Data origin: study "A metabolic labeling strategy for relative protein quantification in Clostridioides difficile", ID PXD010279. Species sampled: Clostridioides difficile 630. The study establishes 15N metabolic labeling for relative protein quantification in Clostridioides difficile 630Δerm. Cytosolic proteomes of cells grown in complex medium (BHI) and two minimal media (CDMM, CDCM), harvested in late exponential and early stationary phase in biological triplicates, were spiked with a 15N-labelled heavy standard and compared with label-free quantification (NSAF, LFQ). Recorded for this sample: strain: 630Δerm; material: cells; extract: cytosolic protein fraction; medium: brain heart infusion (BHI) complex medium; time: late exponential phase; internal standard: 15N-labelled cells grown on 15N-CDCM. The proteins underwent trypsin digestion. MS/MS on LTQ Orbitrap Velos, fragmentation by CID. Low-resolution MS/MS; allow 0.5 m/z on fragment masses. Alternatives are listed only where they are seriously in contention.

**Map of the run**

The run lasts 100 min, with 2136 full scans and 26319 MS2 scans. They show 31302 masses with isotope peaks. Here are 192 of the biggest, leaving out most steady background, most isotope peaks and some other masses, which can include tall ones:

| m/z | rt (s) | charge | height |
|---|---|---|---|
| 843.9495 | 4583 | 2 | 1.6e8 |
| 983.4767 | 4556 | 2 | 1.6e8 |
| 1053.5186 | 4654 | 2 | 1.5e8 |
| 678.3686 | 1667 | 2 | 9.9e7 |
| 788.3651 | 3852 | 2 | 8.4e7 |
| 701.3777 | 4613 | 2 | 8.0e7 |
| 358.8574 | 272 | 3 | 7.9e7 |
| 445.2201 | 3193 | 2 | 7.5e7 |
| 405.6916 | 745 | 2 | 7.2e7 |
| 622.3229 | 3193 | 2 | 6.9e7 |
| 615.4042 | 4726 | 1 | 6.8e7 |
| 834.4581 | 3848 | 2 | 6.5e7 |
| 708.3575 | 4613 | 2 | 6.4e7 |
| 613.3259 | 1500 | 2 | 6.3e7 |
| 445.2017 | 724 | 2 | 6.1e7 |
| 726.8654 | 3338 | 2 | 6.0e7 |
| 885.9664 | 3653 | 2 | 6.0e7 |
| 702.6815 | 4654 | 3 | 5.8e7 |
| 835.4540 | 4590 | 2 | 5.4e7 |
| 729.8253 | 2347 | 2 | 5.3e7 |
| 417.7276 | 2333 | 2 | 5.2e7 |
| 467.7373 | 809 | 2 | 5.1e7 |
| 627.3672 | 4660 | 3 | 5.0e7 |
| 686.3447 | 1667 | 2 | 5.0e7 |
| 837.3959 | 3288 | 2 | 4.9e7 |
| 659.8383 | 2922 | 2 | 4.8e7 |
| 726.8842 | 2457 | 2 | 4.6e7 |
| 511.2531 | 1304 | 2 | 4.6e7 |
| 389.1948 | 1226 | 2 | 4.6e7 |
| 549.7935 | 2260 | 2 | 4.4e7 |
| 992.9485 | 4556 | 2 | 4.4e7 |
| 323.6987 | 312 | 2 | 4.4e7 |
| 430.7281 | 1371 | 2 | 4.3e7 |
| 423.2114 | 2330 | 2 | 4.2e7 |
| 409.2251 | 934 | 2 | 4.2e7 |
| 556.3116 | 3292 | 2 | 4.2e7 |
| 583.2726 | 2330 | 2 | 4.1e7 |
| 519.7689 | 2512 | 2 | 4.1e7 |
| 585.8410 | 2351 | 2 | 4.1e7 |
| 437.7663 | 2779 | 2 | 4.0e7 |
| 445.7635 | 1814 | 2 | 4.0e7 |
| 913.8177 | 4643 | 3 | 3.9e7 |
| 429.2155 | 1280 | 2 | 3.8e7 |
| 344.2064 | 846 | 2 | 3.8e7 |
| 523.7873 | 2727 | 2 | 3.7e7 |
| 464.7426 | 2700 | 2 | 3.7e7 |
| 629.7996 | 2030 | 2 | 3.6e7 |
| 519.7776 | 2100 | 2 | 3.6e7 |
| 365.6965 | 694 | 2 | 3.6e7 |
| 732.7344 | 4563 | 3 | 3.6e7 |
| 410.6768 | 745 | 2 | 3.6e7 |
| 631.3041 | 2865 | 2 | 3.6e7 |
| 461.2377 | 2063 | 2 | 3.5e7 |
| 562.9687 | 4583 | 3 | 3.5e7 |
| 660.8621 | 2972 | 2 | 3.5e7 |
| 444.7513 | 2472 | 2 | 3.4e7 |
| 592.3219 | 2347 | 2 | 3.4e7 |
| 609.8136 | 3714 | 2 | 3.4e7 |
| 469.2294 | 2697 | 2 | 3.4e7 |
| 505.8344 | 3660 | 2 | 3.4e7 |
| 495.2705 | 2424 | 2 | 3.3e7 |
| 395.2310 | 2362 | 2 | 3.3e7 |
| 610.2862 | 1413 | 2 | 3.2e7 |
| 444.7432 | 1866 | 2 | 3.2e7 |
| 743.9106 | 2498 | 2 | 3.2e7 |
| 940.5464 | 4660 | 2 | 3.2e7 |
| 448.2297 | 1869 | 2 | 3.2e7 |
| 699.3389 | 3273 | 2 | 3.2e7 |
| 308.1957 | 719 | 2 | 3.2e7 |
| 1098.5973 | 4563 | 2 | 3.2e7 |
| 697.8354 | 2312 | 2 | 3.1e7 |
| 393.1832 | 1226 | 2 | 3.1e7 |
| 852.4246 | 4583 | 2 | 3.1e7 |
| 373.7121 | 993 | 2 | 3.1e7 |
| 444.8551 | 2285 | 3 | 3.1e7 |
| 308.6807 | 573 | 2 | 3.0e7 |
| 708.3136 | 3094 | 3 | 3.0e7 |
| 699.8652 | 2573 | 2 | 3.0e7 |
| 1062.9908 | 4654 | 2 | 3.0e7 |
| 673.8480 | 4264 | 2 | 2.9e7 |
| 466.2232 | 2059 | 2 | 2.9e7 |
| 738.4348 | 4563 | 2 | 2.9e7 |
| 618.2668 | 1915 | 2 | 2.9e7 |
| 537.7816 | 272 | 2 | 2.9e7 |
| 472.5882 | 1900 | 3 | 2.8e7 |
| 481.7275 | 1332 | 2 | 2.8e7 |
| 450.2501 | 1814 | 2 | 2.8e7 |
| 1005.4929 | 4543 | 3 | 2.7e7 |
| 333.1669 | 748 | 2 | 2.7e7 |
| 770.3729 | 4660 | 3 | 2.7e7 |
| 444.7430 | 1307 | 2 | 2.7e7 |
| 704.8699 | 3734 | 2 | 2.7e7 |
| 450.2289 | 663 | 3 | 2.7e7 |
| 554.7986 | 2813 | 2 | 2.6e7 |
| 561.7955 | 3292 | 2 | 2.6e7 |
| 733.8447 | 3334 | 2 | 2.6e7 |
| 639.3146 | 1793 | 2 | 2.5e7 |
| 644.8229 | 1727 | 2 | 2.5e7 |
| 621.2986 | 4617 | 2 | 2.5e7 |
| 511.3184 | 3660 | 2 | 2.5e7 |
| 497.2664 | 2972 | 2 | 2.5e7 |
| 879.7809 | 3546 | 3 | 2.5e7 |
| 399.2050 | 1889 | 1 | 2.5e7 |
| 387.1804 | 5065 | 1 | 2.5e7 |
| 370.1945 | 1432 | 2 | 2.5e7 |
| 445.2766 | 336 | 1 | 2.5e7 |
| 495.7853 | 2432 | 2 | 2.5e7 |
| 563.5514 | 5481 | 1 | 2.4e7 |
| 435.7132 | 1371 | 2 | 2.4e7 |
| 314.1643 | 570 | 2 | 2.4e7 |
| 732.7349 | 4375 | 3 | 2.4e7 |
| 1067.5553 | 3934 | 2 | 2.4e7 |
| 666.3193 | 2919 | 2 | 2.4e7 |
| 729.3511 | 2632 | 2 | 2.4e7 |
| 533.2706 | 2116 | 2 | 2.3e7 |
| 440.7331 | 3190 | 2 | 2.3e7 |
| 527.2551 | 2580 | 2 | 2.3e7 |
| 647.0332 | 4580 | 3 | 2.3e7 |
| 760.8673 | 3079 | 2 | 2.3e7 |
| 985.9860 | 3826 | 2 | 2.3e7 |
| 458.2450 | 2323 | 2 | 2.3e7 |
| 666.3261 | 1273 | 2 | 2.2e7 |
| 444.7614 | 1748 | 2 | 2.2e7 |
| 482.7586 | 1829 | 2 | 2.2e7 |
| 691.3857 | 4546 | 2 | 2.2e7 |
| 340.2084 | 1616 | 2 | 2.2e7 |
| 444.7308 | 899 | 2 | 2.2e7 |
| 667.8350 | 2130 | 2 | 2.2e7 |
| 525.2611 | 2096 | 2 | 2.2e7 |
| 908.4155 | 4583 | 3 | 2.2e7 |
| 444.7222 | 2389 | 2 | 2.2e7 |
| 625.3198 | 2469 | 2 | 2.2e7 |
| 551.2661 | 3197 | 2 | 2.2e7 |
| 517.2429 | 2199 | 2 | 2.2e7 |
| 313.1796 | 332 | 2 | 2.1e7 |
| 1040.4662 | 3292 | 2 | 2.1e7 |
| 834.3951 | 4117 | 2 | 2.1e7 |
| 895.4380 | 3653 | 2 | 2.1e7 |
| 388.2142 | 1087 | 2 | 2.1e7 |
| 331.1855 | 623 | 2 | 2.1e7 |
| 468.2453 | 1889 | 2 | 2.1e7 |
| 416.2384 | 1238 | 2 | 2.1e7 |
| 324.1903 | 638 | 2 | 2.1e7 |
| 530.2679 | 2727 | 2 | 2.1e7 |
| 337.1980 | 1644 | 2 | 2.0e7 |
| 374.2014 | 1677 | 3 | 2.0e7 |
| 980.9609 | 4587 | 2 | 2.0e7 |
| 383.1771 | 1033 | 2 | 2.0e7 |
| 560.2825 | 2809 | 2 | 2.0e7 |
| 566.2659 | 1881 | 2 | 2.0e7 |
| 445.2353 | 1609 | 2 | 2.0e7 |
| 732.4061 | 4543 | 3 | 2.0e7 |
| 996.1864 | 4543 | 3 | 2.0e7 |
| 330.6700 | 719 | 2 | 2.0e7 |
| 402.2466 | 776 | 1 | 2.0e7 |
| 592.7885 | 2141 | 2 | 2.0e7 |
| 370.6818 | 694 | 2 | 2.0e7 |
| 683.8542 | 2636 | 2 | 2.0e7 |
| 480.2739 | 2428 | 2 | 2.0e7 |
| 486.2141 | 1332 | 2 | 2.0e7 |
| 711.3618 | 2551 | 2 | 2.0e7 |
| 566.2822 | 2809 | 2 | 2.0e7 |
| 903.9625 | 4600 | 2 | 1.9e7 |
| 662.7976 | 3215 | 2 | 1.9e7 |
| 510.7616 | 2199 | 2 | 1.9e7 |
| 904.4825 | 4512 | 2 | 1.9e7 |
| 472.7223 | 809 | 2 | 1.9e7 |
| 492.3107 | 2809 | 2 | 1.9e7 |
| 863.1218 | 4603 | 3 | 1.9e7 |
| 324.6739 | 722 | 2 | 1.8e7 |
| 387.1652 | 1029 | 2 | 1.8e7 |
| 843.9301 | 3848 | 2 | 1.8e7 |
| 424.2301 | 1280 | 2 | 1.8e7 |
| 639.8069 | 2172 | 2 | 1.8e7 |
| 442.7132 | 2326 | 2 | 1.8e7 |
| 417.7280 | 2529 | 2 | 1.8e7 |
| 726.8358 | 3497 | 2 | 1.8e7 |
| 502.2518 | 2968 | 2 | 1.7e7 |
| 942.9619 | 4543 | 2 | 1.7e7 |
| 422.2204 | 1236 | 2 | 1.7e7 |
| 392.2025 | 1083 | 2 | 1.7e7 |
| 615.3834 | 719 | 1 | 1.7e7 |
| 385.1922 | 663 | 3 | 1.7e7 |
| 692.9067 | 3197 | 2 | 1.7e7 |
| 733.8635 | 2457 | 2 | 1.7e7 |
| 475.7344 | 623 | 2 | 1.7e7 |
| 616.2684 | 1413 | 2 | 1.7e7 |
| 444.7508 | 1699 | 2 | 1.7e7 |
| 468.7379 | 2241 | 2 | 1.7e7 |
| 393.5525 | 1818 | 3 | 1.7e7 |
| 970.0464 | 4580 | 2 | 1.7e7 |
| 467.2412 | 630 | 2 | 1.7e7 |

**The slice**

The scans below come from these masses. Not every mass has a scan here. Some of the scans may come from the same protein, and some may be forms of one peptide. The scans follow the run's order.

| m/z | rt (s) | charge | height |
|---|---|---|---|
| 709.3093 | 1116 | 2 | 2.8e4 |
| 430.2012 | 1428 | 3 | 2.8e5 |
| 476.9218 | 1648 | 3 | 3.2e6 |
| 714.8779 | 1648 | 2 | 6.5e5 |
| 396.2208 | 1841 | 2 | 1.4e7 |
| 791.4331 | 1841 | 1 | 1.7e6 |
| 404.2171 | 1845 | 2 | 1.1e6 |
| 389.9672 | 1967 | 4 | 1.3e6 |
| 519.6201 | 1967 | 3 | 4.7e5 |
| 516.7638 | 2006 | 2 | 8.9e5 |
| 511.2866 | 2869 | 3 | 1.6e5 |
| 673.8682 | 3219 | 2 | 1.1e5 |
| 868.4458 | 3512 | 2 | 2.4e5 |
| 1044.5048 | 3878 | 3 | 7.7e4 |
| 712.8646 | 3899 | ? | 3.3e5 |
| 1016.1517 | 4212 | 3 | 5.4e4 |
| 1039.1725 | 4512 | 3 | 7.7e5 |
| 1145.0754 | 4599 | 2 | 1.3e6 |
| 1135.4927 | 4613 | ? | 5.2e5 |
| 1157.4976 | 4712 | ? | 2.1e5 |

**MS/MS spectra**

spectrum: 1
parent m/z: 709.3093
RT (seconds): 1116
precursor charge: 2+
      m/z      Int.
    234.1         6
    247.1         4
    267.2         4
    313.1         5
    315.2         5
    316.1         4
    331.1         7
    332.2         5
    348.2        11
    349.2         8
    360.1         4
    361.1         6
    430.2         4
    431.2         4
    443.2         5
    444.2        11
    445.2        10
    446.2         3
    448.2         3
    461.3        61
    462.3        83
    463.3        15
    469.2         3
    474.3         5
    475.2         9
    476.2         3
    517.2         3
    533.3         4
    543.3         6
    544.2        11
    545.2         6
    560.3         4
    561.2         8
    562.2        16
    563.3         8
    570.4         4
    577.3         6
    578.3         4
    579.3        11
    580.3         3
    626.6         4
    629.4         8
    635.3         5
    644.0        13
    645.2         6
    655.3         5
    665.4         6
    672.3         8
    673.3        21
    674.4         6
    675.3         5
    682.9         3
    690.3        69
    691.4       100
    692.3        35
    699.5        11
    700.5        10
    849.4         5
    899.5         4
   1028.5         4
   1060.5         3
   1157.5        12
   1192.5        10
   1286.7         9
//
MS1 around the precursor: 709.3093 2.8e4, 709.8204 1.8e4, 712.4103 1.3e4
Interpreted peaks: -
Assignment: no reliable match

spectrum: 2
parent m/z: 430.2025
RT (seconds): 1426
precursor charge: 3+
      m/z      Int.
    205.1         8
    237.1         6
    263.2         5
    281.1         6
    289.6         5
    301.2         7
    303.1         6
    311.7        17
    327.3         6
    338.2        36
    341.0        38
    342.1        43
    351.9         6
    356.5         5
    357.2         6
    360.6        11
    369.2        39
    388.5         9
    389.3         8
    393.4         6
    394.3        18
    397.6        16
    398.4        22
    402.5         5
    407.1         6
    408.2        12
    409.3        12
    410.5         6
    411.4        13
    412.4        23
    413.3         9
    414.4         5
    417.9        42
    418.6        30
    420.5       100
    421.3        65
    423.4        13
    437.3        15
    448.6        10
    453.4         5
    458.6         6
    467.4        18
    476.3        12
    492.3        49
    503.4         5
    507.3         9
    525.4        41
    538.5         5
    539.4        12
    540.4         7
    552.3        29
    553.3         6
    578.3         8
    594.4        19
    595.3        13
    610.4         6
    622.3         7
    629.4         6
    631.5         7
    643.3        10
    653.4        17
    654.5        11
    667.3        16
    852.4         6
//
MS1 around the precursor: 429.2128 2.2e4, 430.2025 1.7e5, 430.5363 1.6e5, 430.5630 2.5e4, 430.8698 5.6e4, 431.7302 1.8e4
Interpreted peaks: y2 +YR at 338.2; y3 +V at 437.3; y4 +D at 552.3; y5 +D at 667.3; y6++ +Q at 398.4; b5 at 622.3; b5++ at 311.7; b6++ +D at 369.2; b7 +D at 852.4; b7-H2O++ at 417.9; b8-H2O++ at 467.4; b8++ or b4-H2O at 476.3; y4 13C at 553.3
Assignment: IHENQDDVYR (moderate, 65%) or something else (very low, 35%)
Source protein: NAD-dependent malic enzyme (CD630_10050, Q18AK8), if the peptide is right

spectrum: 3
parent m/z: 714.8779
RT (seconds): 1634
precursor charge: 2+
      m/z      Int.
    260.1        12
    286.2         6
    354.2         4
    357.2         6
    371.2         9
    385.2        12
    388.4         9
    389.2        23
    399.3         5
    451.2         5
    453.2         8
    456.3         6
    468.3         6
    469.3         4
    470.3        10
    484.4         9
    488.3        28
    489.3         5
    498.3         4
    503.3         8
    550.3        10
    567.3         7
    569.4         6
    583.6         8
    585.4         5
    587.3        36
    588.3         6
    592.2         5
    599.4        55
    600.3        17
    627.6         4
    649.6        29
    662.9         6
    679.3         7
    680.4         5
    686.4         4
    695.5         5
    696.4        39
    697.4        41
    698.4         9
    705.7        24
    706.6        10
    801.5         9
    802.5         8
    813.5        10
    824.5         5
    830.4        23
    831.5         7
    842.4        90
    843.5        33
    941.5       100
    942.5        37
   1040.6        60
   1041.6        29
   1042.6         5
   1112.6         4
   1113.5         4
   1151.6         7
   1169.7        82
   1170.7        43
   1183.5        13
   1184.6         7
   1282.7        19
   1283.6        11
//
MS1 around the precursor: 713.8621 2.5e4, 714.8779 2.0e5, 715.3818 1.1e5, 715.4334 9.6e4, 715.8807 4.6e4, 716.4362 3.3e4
Interpreted peaks: y4 at 388.4; y6 +PN at 599.4; y7++ +N at 357.2; y8 +E at 842.4; y9 +V at 941.5; y10 +V at 1040.6; y11 +E at 1169.7; y11++ at 585.4; y12++ +K at 649.6; b2 +MK at 260.1; b3 +E at 389.2; b4 +V at 488.3; b5 +V at 587.3; b7 +EN at 830.4; b10 +PNA at 1112.6; b11 +A at 1183.5; b12 +V at 1282.7; y5-H2O at 484.4; y7-NH3 at 696.4; y8-H2O at 824.5; y11-H2O at 1151.6; b4-H2O at 470.3; b5-H2O at 569.4; b7-NH3 at 813.5; b3-H2O or y4-NH3 at 371.2; prec-H2O++ at 705.7; b4 13C at 489.3; b5 13C at 588.3; y6 13C at 600.3; b7 13C at 831.5; y8 13C at 843.5; y9 13C at 942.5; y11 13C at 1170.7; b11 13C at 1184.6; b12 13C at 1283.6
Assignment: MKEVVENPNAAVK (very high, 99%)
Source protein: (R)-2-hydroxyisocaproyl-CoA dehydratase beta subunit (hadC, Q5U923)

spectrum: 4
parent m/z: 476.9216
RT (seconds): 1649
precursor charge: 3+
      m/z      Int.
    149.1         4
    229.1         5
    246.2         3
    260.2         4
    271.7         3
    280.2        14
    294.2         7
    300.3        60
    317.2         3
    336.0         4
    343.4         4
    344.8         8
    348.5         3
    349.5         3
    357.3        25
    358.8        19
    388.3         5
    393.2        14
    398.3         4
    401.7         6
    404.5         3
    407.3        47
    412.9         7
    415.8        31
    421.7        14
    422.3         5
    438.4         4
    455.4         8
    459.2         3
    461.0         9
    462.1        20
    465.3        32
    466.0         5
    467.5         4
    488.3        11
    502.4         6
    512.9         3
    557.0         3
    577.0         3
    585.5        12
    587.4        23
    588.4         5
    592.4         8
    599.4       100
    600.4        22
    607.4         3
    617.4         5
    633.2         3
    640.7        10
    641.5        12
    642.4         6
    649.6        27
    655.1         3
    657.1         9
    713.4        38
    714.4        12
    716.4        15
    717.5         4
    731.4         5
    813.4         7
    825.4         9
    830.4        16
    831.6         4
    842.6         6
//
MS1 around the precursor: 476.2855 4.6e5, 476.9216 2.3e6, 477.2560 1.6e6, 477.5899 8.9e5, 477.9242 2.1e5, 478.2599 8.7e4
Same neutral mass as scan 3, at another charge and at about the same time. The peaks in common include scan 3's b5, b7, y4, y6, y7++, y8, y11++ and y12++.
Interpreted peaks: y2 +VK at 246.2; y3 +A at 317.2; y4 +A at 388.3; y5 +N at 502.4; y6 +P at 599.4; y6++ at 300.3; y7 +N at 713.4; y7++ at 357.3; y8 +E at 842.6; y8++ at 421.7; y11++ +EVV at 585.5; y12++ +K at 649.6; b2 +MK at 260.2; b4 +EV at 488.3; b5 +V at 587.4; b5++ at 294.2; b6 +E at 716.4; b6++ at 358.8; b7 +N at 830.4; b7++ at 415.8; b11++ at 592.4; y8-NH3 at 825.4; b5 13C at 588.4; y6 13C at 600.4; y7 13C at 714.4; b6 13C at 717.5; b7 13C at 831.6
Assignment: MKEVVENPNAAVK (very high, 99%)
Source protein: (R)-2-hydroxyisocaproyl-CoA dehydratase beta subunit (hadC, Q5U923)

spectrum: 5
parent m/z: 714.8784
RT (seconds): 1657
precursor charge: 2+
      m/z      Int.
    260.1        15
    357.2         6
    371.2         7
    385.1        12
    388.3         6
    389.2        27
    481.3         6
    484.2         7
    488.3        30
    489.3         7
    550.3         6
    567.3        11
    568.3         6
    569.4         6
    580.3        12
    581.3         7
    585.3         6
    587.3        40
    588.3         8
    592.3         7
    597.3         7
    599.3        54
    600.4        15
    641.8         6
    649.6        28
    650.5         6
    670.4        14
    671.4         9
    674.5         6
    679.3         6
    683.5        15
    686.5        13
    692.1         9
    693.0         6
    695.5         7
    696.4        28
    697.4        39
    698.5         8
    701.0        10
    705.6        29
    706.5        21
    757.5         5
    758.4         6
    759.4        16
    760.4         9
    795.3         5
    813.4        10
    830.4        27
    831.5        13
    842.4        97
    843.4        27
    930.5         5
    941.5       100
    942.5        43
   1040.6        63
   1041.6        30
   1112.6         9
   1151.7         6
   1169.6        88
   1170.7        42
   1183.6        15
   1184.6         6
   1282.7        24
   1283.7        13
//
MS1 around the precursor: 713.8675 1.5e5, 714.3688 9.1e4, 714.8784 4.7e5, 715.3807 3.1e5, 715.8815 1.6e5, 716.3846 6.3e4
The same neutral mass as scan 4, at another charge and at about the same time. The peaks in common include scan 4's b7, b11++, y4, y6, y7++, y8, y11++ and y12++.
Interpreted peaks: y4 at 388.3; y6 +PN at 599.3; y7++ +N at 357.2; y8 +E at 842.4; y9 +V at 941.5; y10 +V at 1040.6; y11 +E at 1169.6; y11++ at 585.3; y12++ +K at 649.6; b2 +MK at 260.1; b3 +E at 389.2; b4 +V at 488.3; b5 +V at 587.3; b7 +EN at 830.4; b10 +PNA at 1112.6; b11 +A at 1183.6; b11++ at 592.3; b12 +V at 1282.7; y5-H2O at 484.2; y7-H2O at 695.5; y7-NH3 at 696.4; y11-H2O at 1151.7; b7-NH3 at 813.4; b4 13C at 489.3; b5 13C at 588.3; y6 13C at 600.4; b7 13C at 831.5; y8 13C at 843.4; y9 13C at 942.5; y11 13C at 1170.7; b11 13C at 1184.6; b12 13C at 1283.7
Assignment: MKEVVENPNAAVK (very high, 99%)
Source protein: (R)-2-hydroxyisocaproyl-CoA dehydratase beta subunit (hadC, Q5U923)

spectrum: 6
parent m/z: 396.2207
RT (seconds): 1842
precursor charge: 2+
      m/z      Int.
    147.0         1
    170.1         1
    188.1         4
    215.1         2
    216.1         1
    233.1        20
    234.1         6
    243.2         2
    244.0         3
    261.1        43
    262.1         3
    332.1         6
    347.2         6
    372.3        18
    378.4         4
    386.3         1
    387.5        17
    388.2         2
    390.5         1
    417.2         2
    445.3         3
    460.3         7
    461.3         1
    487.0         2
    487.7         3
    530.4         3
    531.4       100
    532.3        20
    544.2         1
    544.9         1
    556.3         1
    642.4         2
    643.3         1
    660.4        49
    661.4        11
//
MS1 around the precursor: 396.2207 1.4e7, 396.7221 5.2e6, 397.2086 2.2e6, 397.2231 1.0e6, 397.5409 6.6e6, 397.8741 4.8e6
Interpreted peaks: y3 +LSK at 347.2; y4 +I at 460.3; y5 +A at 531.4; y6 +E at 660.4; b2 +ME at 261.1; b3 +A at 332.1; b4 +I at 445.3; b2-NH3 at 244.0; a2 at 233.1; a4 at 417.2; a5 at 530.4; prec-H2O++ at 387.5; y4 13C at 461.3; y5 13C at 532.3; y6 13C at 661.4
Assignment: MEAILSK (very high, 99%)
Source protein: (R)-2-hydroxyisocaproyl-CoA dehydratase beta subunit (hadC, Q5U923)

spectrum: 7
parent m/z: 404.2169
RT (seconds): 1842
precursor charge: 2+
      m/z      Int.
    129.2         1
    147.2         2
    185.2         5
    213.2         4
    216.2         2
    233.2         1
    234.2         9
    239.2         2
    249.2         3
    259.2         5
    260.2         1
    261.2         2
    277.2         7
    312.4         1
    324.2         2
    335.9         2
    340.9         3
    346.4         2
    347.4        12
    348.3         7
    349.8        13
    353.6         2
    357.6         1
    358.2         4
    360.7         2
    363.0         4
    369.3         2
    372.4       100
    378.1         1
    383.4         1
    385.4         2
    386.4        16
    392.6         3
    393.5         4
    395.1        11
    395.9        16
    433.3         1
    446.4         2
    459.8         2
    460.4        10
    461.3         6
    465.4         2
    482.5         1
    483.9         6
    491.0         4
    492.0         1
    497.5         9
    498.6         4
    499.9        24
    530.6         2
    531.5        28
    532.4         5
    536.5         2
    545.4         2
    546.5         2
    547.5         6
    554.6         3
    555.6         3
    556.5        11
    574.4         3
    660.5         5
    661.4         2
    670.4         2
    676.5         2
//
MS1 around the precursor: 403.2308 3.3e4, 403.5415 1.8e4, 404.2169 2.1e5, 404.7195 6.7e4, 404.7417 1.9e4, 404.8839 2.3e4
Against scan 6, the neutral mass is about 15.99 Da heavier. Shared peaks include scan 6's y3, y4, y5 and y6. Moved by the same mass: scan 6's b2 to 277.2, b3 to 348.3, b4 to 461.3.
Interpreted peaks: y2 +SK at 234.2; y3 +L at 347.4; y4 +I at 460.4; y5 +A at 531.5; y6 +E at 660.5; b2 +M(ox)E at 277.2; b3 +A at 348.3; b4 +I at 461.3; b5 +L at 574.4; b2-H2O at 259.2; b5-H2O at 556.5; a2 at 249.2; prec-H2O++ at 395.1; y5 13C at 532.4
Assignment: M(ox)EAILSK (very high, 99%)
Source protein: (R)-2-hydroxyisocaproyl-CoA dehydratase beta subunit (hadC, Q5U923)

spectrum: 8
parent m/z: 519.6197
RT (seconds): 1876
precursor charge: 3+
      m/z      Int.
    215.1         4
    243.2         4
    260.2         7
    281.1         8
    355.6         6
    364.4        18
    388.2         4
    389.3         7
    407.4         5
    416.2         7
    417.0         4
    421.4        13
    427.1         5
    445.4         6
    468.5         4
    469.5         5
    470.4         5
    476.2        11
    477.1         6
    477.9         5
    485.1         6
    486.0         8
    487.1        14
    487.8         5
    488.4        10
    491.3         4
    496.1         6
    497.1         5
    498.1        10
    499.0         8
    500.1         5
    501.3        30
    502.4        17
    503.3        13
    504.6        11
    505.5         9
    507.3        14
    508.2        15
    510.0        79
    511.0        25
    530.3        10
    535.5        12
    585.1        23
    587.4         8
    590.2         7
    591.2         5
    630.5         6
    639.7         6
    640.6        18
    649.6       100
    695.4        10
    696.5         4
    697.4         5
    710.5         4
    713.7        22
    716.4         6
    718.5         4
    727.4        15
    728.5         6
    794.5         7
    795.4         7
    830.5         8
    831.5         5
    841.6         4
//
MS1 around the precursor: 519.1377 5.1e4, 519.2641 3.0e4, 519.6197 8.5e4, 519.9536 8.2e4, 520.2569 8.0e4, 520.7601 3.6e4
Compared with scan 4, the neutral mass is about 128.09 Da heavier. The peaks in common include that scan's b2, b4, b5, b6 and b7. Shifted by that mass, divided by the ion's charge: that scan's y3 to 445.4 (y4 here), y5 to 630.5 (y6 here), y6 to 727.4 (y7 here), y6++ to 364.4 (y7++ here), y7 to 841.6 (y8 here).
Interpreted peaks: y4 at 445.4; y6 +NA at 630.5; y7 +P at 727.4; y7++ at 364.4; y8 +N at 841.6; y8++ at 421.4; y9++ +E at 486.0; y10++ +V at 535.5; y11++ +V at 585.1; y12++ +E at 649.6; y13++ +K at 713.7; y13+++ at 476.2; b2 +MK at 260.2; b3 +E at 389.3; b4 +V at 488.4; b5 +V at 587.4; b6 +E at 716.4; b7 +N at 830.5; y12-H2O++ at 640.6; y7 13C at 728.5; b7 13C at 831.5
Assignment: MKEVVENPNAAVKK (very high, 99%)
Source protein: (R)-2-hydroxyisocaproyl-CoA dehydratase beta subunit (hadC, Q5U923)

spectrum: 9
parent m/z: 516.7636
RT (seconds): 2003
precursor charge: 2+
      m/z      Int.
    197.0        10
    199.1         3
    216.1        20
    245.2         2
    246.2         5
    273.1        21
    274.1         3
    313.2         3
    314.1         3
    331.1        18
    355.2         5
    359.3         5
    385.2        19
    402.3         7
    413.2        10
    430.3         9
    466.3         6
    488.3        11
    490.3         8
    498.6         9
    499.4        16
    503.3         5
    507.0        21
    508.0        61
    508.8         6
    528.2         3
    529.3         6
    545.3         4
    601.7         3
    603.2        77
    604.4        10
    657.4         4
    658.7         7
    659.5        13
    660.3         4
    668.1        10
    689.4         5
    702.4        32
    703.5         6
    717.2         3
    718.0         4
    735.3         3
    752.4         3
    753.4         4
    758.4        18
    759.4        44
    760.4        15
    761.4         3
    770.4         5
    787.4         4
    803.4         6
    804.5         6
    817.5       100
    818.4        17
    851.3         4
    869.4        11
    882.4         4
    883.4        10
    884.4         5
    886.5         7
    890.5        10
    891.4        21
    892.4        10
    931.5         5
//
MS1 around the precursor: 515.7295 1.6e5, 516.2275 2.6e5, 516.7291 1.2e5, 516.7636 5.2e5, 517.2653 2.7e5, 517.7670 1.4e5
Interpreted peaks: y2 +VK at 246.2; y3 +I at 359.3; y4 +E at 488.3; y5 +D at 603.2; y6 +V at 702.4; y7 +D at 817.5; y8 +N at 931.5; y8++ at 466.3; b2 +TN at 216.1; b3 +D at 331.1; b4 +V at 430.3; b5 +D at 545.3; b7 +EI at 787.4; b8 +V at 886.5; b2-NH3 at 199.1; b3-H2O at 313.2; b3-NH3 at 314.1; b4-NH3 at 413.2; b5-NH3 at 528.2; b7-NH3 at 770.4; b8-NH3 at 869.4; a7 at 759.4; prec-H2O++ at 508.0; y5 13C at 604.4; y6 13C at 703.5; y7 13C at 818.4
Assignment: TNDVDEIVK (very high, 99%)
Source protein: NAD-dependent malic enzyme (CD630_10050, Q18AK8)

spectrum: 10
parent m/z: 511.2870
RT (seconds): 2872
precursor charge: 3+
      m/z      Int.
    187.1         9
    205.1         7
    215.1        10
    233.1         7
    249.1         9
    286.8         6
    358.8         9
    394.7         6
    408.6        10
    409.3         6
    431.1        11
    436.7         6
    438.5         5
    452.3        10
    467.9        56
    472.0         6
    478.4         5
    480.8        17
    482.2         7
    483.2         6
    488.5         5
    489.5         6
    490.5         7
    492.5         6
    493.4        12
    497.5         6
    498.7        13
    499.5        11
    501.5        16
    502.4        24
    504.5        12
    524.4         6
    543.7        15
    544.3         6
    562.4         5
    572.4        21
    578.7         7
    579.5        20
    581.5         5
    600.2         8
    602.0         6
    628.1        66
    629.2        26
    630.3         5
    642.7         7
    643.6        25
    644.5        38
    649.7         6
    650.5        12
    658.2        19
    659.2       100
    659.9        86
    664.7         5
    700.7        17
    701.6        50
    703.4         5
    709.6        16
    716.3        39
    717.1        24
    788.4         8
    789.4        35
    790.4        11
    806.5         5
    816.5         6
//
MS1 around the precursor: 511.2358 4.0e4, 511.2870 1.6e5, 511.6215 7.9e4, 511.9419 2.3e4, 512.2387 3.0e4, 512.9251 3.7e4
Interpreted peaks: y6 at 572.4; y8 +SG at 716.3; y8++ at 358.8; y10++ +GV at 436.7; y11++ +I at 493.4; b8 at 816.5; b9++ +S at 452.3; b10++ +G at 480.8; b14++ at 642.7; b8++ or y9++ at 408.6
Assignment: GKDVFIGVSGPGAVTK (high, 90%)
Source protein: NAD-dependent malic enzyme (CD630_10050, Q18AK8)

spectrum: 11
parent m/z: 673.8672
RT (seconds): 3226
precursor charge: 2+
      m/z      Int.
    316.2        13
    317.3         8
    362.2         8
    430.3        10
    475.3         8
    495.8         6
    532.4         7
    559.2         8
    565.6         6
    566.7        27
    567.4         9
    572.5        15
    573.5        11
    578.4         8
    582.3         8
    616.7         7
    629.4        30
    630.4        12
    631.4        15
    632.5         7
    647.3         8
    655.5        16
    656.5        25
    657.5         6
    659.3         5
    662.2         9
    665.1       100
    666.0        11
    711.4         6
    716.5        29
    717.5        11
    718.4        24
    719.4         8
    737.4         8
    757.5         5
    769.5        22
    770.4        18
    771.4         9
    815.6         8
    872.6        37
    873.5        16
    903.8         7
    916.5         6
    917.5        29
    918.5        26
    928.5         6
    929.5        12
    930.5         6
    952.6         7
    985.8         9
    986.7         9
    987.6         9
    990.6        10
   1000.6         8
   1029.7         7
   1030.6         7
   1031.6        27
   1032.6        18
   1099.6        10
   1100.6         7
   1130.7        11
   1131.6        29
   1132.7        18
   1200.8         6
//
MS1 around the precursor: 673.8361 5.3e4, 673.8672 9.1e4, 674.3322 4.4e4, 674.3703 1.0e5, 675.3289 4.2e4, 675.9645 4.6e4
Against scan 10, the neutral mass is about 185.12 Da lighter. Shared peaks include scan 10's y6 and y8. Shifted by that mass: that scan's b8 to 631.4 (b6 here).
Interpreted peaks: y6 at 572.5; y7 +G at 629.4; y8 +S at 716.5; y9 +V at 815.6; y10 +G at 872.6; y11 +I at 985.8; y12 +F at 1132.7; b3 +DVF at 362.2; b5 +IG at 532.4; b6 +V at 631.4; b7 +S at 718.4; b10 +GPG at 929.5; b11 +A at 1000.6; b12 +V at 1099.6; b13 +T at 1200.8; b8-H2O at 757.5; prec-H2O++ at 665.1; y7 13C at 630.4; b6 13C at 632.5; y8 13C at 717.5; b7 13C at 719.4; y10 13C at 873.5; b10 13C at 930.5; b12 13C at 1100.6
Assignment: DVFIGVSGPGAVTK (very high, 99%)
Source protein: NAD-dependent malic enzyme (CD630_10050, Q18AK8)

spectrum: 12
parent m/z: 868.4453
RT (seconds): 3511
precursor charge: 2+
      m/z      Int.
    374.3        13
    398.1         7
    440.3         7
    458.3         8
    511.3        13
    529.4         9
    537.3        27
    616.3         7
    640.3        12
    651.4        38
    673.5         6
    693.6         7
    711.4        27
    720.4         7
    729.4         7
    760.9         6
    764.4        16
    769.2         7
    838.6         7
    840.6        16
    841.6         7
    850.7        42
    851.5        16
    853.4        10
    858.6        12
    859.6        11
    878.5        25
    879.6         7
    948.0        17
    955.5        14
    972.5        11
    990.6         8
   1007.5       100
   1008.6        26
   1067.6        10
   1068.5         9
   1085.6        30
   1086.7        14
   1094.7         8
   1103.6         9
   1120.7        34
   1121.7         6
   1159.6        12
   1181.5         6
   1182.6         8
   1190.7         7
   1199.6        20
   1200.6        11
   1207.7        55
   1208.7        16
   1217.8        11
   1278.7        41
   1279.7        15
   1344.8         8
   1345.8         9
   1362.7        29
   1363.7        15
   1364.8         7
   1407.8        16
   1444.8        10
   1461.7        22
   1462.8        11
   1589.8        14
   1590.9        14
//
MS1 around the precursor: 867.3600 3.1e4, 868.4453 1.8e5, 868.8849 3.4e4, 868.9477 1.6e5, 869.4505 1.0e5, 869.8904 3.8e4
Interpreted peaks: y3 +VQK at 374.3; y4 +Y at 537.3; y5 +N at 651.4; y6 +L at 764.4; y7 +N at 878.5; y8 +E at 1007.5; y9 +I at 1120.7; y10 +S at 1207.7; y11 +A at 1278.7; y12 +E at 1407.8; y13++ +L at 760.9; b5 at 458.3; b6 +A at 529.4; b7 +S at 616.3; b8 +I at 729.4; b10 +EN at 972.5; b11 +L at 1085.6; b12 +N at 1199.6; b13 +Y at 1362.7; b14 +V at 1461.7; b15 +Q at 1589.8; y8-NH3 at 990.6; y9-NH3 at 1103.6; y10-NH3 at 1190.7; b5-H2O at 440.3; b6-H2O at 511.3; b8-H2O at 711.4; b10-NH3 at 955.5; b11-H2O at 1067.6; b12-H2O at 1181.5; b12-NH3 at 1182.6; b13-H2O at 1344.8; y7 13C at 879.6; y8 13C at 1008.6; b11 13C at 1086.7; y9 13C at 1121.7; b12 13C at 1200.6; y10 13C at 1208.7; y11 13C at 1279.7; b13 13C at 1363.7; b14 13C at 1462.8; b15 13C at 1590.9
Assignment: SGALEASIENLNYVQK (very high, 99%)
Source protein: NAD-dependent malic enzyme (CD630_10050, Q18AK8)

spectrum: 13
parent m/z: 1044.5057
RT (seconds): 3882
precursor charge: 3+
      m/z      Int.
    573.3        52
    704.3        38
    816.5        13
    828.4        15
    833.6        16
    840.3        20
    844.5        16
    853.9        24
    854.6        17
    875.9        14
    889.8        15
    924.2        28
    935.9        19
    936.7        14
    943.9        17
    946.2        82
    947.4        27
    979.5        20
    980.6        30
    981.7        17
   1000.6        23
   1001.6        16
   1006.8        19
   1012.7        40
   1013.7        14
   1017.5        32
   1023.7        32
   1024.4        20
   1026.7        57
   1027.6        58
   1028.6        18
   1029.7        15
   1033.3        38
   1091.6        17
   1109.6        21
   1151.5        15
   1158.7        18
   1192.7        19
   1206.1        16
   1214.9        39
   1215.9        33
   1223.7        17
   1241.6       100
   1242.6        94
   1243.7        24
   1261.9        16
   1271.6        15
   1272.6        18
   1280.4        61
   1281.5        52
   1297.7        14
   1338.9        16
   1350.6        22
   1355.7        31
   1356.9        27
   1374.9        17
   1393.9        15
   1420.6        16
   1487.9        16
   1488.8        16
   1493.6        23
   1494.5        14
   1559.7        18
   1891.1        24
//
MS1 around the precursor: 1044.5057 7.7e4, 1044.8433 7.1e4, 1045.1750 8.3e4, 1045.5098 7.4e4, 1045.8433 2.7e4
Interpreted peaks: y5 at 573.3; y6 +M at 704.3; y11 at 1241.6; y12 +N at 1355.7; y17++ at 935.9; b13 at 1487.9; b17++ at 946.2; b22++ at 1214.9; b23++ +M at 1280.4; y11-H2O at 1223.7; b15-H2O++ at 844.5; b23-NH3++ or b23-H2O++ at 1271.6; y11 13C at 1242.6; y12 13C at 1356.9; b13 13C at 1488.8
Assignment: EMVESMSEKPIILAM(ox)ANPTPEIMPEEAK (high, 85%) or something else (very low, 15%)
Source protein: NAD-dependent malic enzyme (CD630_10050, Q18AK8)

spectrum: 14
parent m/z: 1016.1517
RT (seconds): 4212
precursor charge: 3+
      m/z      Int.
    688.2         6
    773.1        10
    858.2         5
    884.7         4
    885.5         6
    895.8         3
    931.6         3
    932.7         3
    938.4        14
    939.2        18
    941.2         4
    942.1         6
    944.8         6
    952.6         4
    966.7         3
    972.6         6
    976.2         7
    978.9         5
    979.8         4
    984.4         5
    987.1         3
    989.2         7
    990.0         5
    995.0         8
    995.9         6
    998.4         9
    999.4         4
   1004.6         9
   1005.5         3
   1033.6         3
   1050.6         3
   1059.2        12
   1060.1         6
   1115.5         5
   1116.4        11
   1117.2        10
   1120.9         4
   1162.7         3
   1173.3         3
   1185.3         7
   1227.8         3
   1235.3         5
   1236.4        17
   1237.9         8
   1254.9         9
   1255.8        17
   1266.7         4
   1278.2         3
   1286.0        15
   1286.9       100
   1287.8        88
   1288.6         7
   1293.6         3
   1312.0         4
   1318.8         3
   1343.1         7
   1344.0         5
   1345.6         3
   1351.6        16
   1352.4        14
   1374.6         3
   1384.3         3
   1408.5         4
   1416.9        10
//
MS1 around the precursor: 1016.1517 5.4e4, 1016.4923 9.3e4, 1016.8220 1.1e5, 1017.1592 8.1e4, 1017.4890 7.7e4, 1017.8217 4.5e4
Interpreted peaks: -
Assignment: unknown

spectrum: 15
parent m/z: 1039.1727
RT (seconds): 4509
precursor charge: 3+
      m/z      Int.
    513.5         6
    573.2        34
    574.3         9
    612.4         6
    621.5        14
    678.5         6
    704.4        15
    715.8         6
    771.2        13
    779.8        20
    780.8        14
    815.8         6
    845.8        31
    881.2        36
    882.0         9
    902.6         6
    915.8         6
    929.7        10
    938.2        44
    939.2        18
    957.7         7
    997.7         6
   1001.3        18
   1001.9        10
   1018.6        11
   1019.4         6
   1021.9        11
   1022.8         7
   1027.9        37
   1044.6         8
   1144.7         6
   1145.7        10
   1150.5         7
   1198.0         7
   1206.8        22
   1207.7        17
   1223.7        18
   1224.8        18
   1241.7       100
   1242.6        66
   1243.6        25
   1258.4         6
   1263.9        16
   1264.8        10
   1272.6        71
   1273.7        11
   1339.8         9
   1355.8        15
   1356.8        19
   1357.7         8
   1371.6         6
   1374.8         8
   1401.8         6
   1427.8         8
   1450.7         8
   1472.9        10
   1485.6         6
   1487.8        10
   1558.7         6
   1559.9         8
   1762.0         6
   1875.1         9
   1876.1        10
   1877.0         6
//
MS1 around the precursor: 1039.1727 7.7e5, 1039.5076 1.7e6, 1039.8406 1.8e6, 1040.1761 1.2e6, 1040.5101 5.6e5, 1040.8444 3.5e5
Against scan 13, this peptide measures about 16.00 Da lighter. Shared peaks include scan 13's b13, y5, y6, y11 and y12. Shifted by that mass, divided by the ion's charge: scan 13's b17++ to 938.2, b22++ to 1206.8.
Interpreted peaks: y5 at 573.2; y6 +M at 704.4; y10 at 1144.7; y11 +P at 1241.7; y11++ at 621.5; y12 +N at 1355.8; y12++ at 678.5; b12 at 1374.8; b13 +L at 1487.8; b14 +A at 1558.7; b15++ +M at 845.8; b16++ +A at 881.2; b17 +N at 1875.1; b17++ at 938.2; b22++ at 1206.8; y11-H2O at 1223.7; b12-H2O at 1356.8; b14-H2O++ or y14-NH3++ at 771.2; y14++ or b14++ at 779.8; y5 13C at 574.3; y11 13C at 1242.6; b17 13C at 1876.1
Assignment: EMVESMSEKPIILAMANPTPEIMPEEAK (high, 90%)
Source protein: NAD-dependent malic enzyme (CD630_10050, Q18AK8)

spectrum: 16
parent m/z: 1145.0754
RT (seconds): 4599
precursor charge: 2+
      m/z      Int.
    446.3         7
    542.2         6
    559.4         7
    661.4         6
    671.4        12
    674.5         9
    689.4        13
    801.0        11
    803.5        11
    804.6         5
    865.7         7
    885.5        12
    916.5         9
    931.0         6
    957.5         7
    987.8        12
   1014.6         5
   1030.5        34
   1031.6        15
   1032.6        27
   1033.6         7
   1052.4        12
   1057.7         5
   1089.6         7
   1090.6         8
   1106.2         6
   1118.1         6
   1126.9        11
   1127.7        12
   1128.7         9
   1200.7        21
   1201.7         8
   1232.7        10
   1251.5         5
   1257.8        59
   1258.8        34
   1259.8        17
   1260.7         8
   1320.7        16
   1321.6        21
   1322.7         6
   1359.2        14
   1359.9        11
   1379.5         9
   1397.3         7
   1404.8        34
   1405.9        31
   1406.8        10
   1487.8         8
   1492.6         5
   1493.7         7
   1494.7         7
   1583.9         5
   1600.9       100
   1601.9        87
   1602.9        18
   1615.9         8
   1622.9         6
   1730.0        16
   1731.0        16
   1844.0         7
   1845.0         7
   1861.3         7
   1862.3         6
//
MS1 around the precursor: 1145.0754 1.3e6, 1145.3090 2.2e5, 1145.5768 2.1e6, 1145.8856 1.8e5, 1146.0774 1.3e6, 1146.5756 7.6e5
Interpreted peaks: y4 at 446.3; y5 +I at 559.4; y6 +D at 674.5; y7 +E at 803.5; y8 +L at 916.5; y9 +N at 1030.5; y11 +GI at 1200.7; y12 +G at 1257.8; y13 +F at 1404.8; y15 +PV at 1600.9; y15++ at 801.0; y16 +E at 1730.0; y16++ at 865.7; y17++ +M at 931.0; y18++ +L at 987.8; y19++ +E at 1052.4; b6 at 689.4; b8 +PV at 885.5; b9 +F at 1032.6; b10 +G at 1089.6; b12 +GI at 1259.8; b15 +NLE at 1615.9; y15-NH3 at 1583.9; b6-H2O at 671.4; b9-H2O at 1014.6; a6 at 661.4; y7 13C at 804.6; y9 13C at 1031.6; b9 13C at 1033.6; y11 13C at 1201.7; y12 13C at 1258.8; b12 13C at 1260.7; y13 13C at 1405.9; y15 13C at 1601.9
Assignment: SVELMEPVFGGINLEDISSPR (very high, 99%)
Source protein: NAD-dependent malic enzyme (CD630_10050, Q18AK8)

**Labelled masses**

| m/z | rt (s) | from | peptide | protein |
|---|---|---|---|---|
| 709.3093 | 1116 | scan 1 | unlabelled | - |
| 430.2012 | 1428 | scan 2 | IHENQDDVYR (uncertain) | NAD-dependent malic enzyme (Q18AK8), if the peptide is right |
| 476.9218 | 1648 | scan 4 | MKEVVENPNAAVK | hadC |
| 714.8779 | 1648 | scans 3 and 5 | MKEVVENPNAAVK | hadC |
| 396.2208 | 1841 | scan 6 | MEAILSK | hadC |
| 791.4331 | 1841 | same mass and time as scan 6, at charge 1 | MEAILSK | hadC |
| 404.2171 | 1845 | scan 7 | M(ox)EAILSK | hadC |
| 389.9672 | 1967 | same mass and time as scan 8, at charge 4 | MKEVVENPNAAVKK | hadC |
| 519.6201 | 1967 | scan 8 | MKEVVENPNAAVKK | hadC |
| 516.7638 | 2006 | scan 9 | TNDVDEIVK | NAD-dependent malic enzyme (Q18AK8) |
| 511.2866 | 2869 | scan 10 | GKDVFIGVSGPGAVTK | NAD-dependent malic enzyme (Q18AK8) |
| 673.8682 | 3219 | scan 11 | DVFIGVSGPGAVTK | NAD-dependent malic enzyme (Q18AK8) |
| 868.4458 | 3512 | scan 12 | SGALEASIENLNYVQK | NAD-dependent malic enzyme (Q18AK8) |
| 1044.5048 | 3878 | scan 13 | EMVESMSEKPIILAM(ox)ANPTPEIMPEEAK | NAD-dependent malic enzyme (Q18AK8) |
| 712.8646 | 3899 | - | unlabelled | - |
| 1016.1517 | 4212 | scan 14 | unlabelled | - |
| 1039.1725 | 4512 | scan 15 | EMVESMSEKPIILAMANPTPEIMPEEAK | NAD-dependent malic enzyme (Q18AK8) |
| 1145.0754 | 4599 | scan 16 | SVELMEPVFGGINLEDISSPR | NAD-dependent malic enzyme (Q18AK8) |
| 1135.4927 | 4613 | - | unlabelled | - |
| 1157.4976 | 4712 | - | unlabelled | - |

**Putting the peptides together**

- Scans 3, 4, 5, 6, 7 and 8: 3 peptides of (R)-2-hydroxyisocaproyl-CoA dehydratase beta subunit (hadC, Q5U923). These scans cover residues 1-21 of its 375 residues.
- Scans 9, 10, 11, 12, 13, 15 and 16: 6 peptides of NAD-dependent malic enzyme (CD630_10050, Q18AK8). These scans cover residues 113-142, 221-236 and 257-300 of its 394 residues. Scan 2 may belong here too.